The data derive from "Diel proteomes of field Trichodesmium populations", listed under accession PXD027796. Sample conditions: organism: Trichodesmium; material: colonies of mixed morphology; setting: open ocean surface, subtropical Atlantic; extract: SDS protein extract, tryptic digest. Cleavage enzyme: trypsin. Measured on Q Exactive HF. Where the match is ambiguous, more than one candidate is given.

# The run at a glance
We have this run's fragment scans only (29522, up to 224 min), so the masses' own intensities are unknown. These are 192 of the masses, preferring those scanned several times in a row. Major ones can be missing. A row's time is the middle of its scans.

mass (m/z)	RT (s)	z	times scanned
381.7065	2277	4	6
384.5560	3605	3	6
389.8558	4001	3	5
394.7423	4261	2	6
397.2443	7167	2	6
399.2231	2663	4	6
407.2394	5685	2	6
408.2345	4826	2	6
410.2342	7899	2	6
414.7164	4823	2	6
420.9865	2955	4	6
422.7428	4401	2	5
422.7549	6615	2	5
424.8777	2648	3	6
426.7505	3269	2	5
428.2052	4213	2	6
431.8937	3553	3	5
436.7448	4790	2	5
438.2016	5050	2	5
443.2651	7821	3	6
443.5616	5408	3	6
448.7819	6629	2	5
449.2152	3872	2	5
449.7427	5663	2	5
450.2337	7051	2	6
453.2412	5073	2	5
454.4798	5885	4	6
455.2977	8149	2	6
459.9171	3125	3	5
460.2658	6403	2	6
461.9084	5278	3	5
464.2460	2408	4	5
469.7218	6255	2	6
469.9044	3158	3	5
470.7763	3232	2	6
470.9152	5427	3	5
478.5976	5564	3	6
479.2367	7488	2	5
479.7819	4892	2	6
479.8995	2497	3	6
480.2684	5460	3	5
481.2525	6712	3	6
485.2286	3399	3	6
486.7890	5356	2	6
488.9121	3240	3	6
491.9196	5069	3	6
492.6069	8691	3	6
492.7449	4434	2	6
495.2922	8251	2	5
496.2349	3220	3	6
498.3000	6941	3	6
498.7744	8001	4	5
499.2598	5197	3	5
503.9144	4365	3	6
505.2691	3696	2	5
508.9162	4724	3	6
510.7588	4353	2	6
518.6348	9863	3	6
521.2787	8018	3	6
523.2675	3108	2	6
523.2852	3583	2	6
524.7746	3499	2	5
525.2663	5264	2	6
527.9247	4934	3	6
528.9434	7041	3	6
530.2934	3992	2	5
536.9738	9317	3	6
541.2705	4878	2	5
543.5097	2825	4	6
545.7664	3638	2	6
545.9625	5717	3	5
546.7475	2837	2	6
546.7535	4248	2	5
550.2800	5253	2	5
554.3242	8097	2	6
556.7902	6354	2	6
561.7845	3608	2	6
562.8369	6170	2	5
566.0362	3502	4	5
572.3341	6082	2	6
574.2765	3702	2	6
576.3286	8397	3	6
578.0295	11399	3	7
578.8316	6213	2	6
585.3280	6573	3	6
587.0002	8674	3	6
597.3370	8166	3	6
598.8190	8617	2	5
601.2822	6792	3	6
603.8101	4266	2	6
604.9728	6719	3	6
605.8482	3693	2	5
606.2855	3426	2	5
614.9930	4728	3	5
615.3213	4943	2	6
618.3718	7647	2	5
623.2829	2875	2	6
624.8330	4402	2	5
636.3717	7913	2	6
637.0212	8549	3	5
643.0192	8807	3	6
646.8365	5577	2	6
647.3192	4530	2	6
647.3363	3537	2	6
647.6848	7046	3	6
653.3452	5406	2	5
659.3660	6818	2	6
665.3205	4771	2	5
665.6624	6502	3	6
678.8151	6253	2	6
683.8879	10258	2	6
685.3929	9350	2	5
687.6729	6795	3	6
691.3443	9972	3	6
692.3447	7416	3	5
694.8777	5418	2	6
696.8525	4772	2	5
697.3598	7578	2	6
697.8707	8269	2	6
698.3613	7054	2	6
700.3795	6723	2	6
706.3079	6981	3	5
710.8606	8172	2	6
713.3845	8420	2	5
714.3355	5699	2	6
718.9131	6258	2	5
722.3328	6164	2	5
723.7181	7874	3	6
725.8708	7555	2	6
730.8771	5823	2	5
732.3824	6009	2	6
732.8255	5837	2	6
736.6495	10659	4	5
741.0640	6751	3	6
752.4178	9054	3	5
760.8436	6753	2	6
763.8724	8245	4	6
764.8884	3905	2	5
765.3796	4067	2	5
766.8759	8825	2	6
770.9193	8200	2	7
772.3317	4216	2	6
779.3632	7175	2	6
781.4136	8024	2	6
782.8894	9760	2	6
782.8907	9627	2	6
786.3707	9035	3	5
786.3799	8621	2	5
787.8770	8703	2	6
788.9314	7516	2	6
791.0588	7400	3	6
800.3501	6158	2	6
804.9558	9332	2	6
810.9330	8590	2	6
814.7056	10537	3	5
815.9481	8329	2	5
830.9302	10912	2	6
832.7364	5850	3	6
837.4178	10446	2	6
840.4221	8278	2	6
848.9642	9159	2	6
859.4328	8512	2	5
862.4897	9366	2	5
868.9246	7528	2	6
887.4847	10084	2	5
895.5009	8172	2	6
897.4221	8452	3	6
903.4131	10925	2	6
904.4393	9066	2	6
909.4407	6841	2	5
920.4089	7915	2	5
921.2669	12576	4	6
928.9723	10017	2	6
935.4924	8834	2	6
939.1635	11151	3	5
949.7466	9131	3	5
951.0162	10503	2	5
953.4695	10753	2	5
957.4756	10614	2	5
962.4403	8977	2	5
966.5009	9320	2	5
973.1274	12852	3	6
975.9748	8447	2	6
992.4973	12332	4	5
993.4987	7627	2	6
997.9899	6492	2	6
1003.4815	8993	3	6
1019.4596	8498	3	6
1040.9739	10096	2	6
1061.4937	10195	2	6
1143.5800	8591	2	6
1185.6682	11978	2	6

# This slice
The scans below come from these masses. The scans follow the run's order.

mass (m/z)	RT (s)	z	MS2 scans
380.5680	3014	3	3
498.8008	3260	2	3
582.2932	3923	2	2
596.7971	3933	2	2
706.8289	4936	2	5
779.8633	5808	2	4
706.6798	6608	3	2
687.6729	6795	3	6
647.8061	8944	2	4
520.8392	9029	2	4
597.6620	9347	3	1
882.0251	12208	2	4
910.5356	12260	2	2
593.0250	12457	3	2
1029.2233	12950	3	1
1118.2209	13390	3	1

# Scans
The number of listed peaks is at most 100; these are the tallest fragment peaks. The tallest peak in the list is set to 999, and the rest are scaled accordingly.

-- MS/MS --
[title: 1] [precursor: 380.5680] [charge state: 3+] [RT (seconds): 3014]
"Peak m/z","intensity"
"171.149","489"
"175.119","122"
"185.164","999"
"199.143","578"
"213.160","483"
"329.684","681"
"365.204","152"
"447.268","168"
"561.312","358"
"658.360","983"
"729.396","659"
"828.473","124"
Possible peptides:
1. VLVVAPNSGKR, 0.99
Peak assignments: 171.15 (int(VV-CO)), 175.12 (y1), 185.16 (a2), 199.14 (int(VV)), 213.16 (b2), 329.68 (y6++), 365.20 (y7++), 447.27 (y4), 561.31 (y5), 658.36 (y6), 729.40 (y7), 828.47 (y8)

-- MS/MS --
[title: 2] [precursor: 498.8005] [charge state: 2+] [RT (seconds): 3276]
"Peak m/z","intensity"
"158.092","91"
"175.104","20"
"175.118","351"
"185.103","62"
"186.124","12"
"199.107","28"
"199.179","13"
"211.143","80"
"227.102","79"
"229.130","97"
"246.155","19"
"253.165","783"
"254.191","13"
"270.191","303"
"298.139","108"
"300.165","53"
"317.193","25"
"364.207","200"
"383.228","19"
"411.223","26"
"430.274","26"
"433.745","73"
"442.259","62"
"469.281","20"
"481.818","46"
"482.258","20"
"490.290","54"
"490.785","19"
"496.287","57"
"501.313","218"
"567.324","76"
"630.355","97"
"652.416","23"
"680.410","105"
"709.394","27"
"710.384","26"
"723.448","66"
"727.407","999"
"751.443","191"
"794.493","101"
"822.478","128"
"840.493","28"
Possible peptides:
1. LRPEALAAR, 0.99
Peak assignments: 158.09 (y1-NH3), 175.12 (y1), 199.11 (int(PE-CO)), 227.10 (int(PE)), 229.13 (y2-NH3), 246.16 (y2), 253.17 (b2-NH3), 270.19 (b2), 298.14 (int(PEA)), 300.17 (y3-NH3), 317.19 (y3), 364.21 (y7++), 411.22 (int(PEAL)), 430.27 (y4), 433.75 (y8-NH3++), 442.26 (y8++), 482.26 (int(PEALA)), 490.29 (precursor-NH3++), 496.29 (b4), 501.31 (y5), 567.32 (b5), 630.36 (y6), 652.42 (a6), 680.41 (b6), 709.39 (y7-H2O), 710.38 (y7-NH3), 723.45 (a7), 727.41 (y7), 751.44 (b7), 822.48 (b8)

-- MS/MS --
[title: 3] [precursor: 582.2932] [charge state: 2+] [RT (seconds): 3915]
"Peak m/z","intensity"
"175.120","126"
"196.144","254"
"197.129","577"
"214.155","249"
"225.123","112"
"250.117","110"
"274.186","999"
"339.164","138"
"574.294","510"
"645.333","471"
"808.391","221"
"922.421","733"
Possible peptides:
1. QLNYAANDVR, 0.99
Peak assignments: 175.12 (y1), 214.16 (a2), 225.12 (b2-NH3), 274.19 (y2), 339.16 (b3-NH3), 574.29 (y5), 645.33 (y6), 808.39 (y7), 922.42 (y8)

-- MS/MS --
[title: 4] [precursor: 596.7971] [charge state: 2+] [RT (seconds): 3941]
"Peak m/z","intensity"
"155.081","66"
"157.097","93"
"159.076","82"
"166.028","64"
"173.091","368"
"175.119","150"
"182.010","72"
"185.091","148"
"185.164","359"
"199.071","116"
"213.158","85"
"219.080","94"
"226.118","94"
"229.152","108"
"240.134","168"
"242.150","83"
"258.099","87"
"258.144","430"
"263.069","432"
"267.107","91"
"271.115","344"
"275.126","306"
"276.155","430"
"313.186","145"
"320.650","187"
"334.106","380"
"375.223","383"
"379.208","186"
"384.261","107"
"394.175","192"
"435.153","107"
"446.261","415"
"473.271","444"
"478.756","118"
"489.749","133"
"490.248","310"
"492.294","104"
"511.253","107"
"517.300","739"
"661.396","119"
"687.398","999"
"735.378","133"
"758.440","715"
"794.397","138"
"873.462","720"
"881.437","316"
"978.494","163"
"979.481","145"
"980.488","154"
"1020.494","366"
Possible peptides:
1. TAM[+15.9949]DAGIAAVEK, 0.99
Peak assignments: 155.08 (b2-H2O), 173.09 (b2), 219.08 (int(AM[+15.9949])), 242.15 (int(AGI)), 258.14 (y2-H2O), 263.07 (int(M[+15.9949]D)), 276.16 (y2), 313.19 (int(AGIA)), 334.11 (int(AM[+15.9949]D)), 375.22 (y3), 435.15 (b4), 446.26 (y4), 517.30 (y5), 687.40 (y7), 758.44 (y8), 873.46 (y9), 1020.49 (y10)

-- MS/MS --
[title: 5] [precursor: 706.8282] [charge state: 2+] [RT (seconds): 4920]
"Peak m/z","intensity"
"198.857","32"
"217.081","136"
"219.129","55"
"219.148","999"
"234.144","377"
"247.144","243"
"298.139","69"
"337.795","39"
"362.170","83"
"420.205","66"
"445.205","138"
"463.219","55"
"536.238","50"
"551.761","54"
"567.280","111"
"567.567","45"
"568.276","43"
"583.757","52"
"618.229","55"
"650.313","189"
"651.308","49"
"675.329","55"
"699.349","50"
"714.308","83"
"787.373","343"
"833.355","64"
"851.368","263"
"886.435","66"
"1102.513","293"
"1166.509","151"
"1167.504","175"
Possible peptides:
1. FVDTVHM[+15.9949]FGESK, 0.99
Peak assignments: 217.08 (int(DT)), 219.15 (a2), 234.14 (y2), 247.14 (b2), 362.17 (b3), 420.21 (y4), 445.21 (b4-H2O), 463.22 (b4), 551.76 (y10-CH4SO++), 567.28 (y5), 583.76 (y10++), 650.31 (y6-CH4SO), 699.35 (b6), 714.31 (y6), 787.37 (y7-CH4SO), 833.36 (y7-H2O), 851.37 (y7), 886.44 (y8-CH4SO), 1102.51 (y10-CH4SO), 1166.51 (y10), 1167.50 (y10 M+1)

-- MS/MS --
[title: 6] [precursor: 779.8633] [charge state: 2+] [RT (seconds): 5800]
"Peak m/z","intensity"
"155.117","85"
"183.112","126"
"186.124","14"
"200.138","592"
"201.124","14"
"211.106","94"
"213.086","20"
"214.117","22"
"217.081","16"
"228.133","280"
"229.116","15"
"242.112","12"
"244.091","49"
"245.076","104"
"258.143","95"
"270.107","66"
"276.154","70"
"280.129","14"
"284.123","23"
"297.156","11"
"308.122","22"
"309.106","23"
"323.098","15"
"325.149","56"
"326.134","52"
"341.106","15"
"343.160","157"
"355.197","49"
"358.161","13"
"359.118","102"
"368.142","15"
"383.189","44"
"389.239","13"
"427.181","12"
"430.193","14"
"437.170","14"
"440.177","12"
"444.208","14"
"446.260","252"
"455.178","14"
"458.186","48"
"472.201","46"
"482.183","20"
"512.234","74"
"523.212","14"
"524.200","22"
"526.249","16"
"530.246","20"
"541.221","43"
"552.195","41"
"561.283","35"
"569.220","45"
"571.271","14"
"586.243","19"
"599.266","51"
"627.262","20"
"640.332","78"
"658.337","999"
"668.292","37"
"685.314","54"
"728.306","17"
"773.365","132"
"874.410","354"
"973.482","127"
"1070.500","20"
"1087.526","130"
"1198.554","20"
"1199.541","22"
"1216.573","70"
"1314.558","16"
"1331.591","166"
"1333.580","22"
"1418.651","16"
Possible peptides: unknown

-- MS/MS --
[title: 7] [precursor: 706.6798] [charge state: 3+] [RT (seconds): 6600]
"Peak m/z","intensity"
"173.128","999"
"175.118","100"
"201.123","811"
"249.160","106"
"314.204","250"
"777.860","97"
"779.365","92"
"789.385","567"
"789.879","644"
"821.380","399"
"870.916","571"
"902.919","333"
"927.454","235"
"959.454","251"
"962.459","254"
Possible peptides:
1. SLLYSD[+57.0215]ITRP[+15.9949]GGNMYTTR, 0.25
2. SLLYSD[+57.0215]ITRPGGNM[+15.9949]YTTR, 0.10
Peak assignments, taking the likeliest candidate: 173.13 (a2), 175.12 (y1), 201.12 (b2), 314.20 (b3), 777.86 (y13++), 789.88 (b14++), 821.38 (y14++), 902.92 (y15++), 959.45 (y16++)

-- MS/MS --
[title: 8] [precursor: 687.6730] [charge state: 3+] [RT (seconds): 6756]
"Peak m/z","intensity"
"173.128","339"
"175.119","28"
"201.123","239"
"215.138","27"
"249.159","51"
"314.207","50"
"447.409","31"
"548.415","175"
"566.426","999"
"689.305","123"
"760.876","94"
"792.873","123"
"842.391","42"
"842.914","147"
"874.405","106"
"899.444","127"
Possible peptides:
1. SLLYSDITRP[+15.9949]GGNMYTTR, 0.30
Peak assignments: 173.13 (a2), 175.12 (y1), 201.12 (b2), 314.21 (b3), 792.87 (y14++), 874.41 (y15++)

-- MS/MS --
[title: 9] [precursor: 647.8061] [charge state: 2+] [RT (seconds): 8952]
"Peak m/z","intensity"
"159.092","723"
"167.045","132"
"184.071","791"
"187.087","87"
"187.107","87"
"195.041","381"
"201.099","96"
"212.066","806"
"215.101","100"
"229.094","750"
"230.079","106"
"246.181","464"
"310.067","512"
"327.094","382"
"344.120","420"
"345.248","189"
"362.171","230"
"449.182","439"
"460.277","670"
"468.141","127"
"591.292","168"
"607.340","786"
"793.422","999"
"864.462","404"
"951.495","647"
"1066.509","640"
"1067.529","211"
Possible peptides:
1. NNDSAWFDVVK, 0.99
Peak assignments: 159.09 (immonium W), 187.11 (int(DV-CO)), 201.10 (a2), 212.07 (b2-NH3), 215.10 (int(DV)), 229.09 (b2), 230.08 (int(ND)), 246.18 (y2), 327.09 (b3-NH3), 344.12 (b3), 345.25 (y3), 362.17 (int(FDV)), 449.18 (int(WFD)), 460.28 (y4), 607.34 (y5), 793.42 (y6), 864.46 (y7), 951.50 (y8), 1066.51 (y9)

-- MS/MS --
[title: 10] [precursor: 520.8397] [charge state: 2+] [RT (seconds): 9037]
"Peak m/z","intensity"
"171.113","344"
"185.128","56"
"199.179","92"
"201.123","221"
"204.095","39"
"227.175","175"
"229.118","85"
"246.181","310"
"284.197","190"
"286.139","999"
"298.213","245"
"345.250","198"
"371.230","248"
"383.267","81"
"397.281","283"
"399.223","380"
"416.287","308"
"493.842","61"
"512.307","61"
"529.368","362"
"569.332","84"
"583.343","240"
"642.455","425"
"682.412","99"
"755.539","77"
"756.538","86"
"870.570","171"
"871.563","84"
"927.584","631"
Possible peptides:
1. GIDLAIVVIK, 0.65
2. GIDLIAVVIK, 0.35
Peak assignments, taking the likeliest candidate: 171.11 (b2), 185.13 (int(LA)), 201.12 (int(ID-CO)), 229.12 (int(ID)), 284.20 (int(AIV)), 286.14 (b3), 298.21 (int(LAI)), 371.23 (a4), 383.27 (int(AIVV)), 397.28 (int(LAIV)), 399.22 (b4), 583.34 (b6), 642.46 (y6), 682.41 (b7), 755.54 (y7), 870.57 (y8)

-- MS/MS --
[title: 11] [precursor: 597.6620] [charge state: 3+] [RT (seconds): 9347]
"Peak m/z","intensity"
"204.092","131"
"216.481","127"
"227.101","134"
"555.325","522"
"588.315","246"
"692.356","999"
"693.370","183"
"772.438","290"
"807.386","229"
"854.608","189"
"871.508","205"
Possible peptides:
1. KM[+15.9949]LAQLAVLDPETFAK, 0.90
Peak assignments: 227.10 (int(PE)), 588.32 (b5), 692.36 (y6), 693.37 (y13-NH3++), 772.44 (b7), 807.39 (y7), 871.51 (b8)

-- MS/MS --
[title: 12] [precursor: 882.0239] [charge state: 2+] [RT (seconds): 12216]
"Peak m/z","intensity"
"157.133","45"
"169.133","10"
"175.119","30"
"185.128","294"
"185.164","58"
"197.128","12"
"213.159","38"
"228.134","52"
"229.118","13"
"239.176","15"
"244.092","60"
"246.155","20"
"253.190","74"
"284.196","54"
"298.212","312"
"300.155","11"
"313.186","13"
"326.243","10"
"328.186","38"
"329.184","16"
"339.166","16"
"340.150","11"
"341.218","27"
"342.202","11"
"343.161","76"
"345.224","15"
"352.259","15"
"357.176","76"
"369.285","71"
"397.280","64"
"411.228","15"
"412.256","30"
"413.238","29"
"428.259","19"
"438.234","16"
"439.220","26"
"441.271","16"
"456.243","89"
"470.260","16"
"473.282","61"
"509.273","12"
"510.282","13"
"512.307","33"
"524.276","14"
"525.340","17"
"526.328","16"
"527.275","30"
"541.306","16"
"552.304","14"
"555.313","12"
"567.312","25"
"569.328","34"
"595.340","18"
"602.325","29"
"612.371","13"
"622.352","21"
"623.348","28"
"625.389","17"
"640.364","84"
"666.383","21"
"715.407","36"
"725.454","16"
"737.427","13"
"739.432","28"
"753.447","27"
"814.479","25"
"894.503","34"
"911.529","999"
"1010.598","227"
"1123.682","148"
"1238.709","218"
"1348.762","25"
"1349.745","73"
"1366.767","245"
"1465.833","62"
Possible peptides:
1. IALVQDLVPVLEQVAR, 0.99
Peak assignments: 157.13 (a2), 169.13 (int(VP-CO)), 175.12 (y1), 185.13 (b2), 185.16 (int(LV-CO)), 197.13 (int(VP)), 213.16 (int(LV)), 228.13 (int(VQ)), 229.12 (int(DL)), 244.09 (int(QD)), 246.16 (y2), 284.20 (int(ALV)), 298.21 (b3), 328.19 (int(DLV)), 341.22 (int(LVQ)), 342.20 (int(VLE)), 343.16 (int(VQD)), 345.22 (y3), 357.18 (int(QDL)), 369.29 (a4), 397.28 (b4), 412.26 (int(ALVQ)), 456.24 (int(LVQD)), 470.26 (int(VLEQ)), 473.28 (y4), 525.34 (b5), 567.31 (int(PVLEQ)), 602.33 (y5), 612.37 (a6), 622.35 (b6-H2O), 640.36 (b6), 666.38 (int(PVLEQV)), 715.41 (y6), 725.45 (a7), 753.45 (b7), 814.48 (y7), 894.50 (y8-NH3), 911.53 (y8), 1010.60 (y9), 1123.68 (y10), 1238.71 (y11), 1348.76 (y12-H2O), 1349.75 (y12-NH3), 1366.77 (y12), 1465.83 (y13)

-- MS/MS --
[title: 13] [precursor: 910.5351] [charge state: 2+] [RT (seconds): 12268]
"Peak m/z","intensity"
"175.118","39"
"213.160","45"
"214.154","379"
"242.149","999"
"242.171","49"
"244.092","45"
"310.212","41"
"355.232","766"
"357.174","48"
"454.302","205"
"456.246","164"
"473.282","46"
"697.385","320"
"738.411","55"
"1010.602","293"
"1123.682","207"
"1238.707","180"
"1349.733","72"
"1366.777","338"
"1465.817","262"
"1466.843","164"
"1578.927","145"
Relative to scan 12, the neutral mass is about 57.02 Da heavier. Shared peaks include that scan's y1, y4, y9, y10, y11, y12 and y13. Shifted by that mass: scan 12's b2 to 242.15, b3 to 355.23, b4 to 454.30, b6 to 697.39.
Possible peptides:
1. [+57.0215]-IALVQDLVPVLEQVAR, 0.70
Peak assignments: 175.12 (y1), 213.16 (int(LV)), 214.15 (a2), 242.15 (b2), 244.09 (int(QD)), 310.21 (int(LVP)), 355.23 (b3), 357.17 (int(QDL)), 454.30 (b4), 456.25 (int(LVQD)), 473.28 (y4), 697.39 (b6), 1010.60 (y9), 1123.68 (y10), 1238.71 (y11), 1349.73 (y12-NH3), 1366.78 (y12), 1465.82 (y13), 1578.93 (y14)

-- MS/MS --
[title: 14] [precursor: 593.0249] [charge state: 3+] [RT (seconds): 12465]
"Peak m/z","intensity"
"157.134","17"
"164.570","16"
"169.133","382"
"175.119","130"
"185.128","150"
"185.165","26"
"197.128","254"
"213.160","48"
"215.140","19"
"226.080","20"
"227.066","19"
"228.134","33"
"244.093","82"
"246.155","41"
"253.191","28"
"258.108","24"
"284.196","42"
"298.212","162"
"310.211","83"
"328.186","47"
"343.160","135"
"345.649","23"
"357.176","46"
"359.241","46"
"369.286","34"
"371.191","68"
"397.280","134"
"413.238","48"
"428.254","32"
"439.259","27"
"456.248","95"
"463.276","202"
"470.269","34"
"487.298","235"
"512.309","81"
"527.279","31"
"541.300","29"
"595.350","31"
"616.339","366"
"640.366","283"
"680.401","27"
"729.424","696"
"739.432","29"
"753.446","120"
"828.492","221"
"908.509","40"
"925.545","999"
Possible peptides: unidentified

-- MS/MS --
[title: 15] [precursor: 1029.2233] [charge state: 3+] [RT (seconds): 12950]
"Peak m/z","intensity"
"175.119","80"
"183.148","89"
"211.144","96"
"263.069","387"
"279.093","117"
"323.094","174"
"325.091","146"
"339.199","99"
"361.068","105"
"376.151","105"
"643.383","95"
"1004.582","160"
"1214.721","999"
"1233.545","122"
Possible peptides:
1. DM[+15.9949]IFEQDPIQILDALLPLFLTNQLLR, 0.90
Peak assignments: 175.12 (y1), 183.15 (int(PI-CO)), 211.14 (int(PI)), 263.07 (b2), 339.20 (int(PIQ)), 376.15 (b3), 643.38 (y5), 1004.58 (y8), 1214.72 (y10), 1233.55 (b10)

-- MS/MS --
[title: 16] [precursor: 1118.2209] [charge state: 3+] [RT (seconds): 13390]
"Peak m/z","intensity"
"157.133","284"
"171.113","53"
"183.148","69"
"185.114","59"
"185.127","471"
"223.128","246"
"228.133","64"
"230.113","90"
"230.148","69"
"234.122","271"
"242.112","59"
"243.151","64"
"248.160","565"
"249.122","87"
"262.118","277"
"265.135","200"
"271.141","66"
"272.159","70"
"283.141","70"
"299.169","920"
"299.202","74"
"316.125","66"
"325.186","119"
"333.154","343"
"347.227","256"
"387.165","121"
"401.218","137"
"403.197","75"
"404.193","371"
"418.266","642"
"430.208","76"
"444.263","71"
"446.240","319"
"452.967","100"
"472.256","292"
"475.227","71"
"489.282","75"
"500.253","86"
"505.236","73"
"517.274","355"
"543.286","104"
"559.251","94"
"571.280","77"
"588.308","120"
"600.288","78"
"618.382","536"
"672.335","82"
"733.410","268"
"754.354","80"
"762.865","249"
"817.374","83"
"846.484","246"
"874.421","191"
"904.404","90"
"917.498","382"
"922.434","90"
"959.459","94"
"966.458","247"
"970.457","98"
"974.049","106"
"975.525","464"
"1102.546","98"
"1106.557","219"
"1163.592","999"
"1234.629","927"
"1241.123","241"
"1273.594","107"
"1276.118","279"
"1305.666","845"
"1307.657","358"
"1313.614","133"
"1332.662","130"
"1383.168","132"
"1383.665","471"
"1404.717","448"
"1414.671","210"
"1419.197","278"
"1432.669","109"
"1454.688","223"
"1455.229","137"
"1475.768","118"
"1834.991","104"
Possible peptides: no reliable match

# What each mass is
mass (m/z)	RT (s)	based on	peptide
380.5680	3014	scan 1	VLVVAPNSGKR
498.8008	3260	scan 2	LRPEALAAR
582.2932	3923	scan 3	QLNYAANDVR
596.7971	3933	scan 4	TAM[+15.9949]DAGIAAVEK
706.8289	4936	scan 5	FVDTVHM[+15.9949]FGESK
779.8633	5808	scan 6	no label
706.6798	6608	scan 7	SLLYSD[+57.0215]ITRP[+15.9949]GGNMYTTR (only a guess)
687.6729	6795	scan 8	SLLYSDITRP[+15.9949]GGNMYTTR (only a guess)
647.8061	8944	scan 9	NNDSAWFDVVK
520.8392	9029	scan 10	GIDLAIVVIK (uncertain)
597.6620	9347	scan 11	KM[+15.9949]LAQLAVLDPETFAK
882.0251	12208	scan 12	IALVQDLVPVLEQVAR
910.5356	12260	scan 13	[+57.0215]-IALVQDLVPVLEQVAR (uncertain)
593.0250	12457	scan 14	no label
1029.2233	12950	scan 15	DM[+15.9949]IFEQDPIQILDALLPLFLTNQLLR
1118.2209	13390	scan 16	no label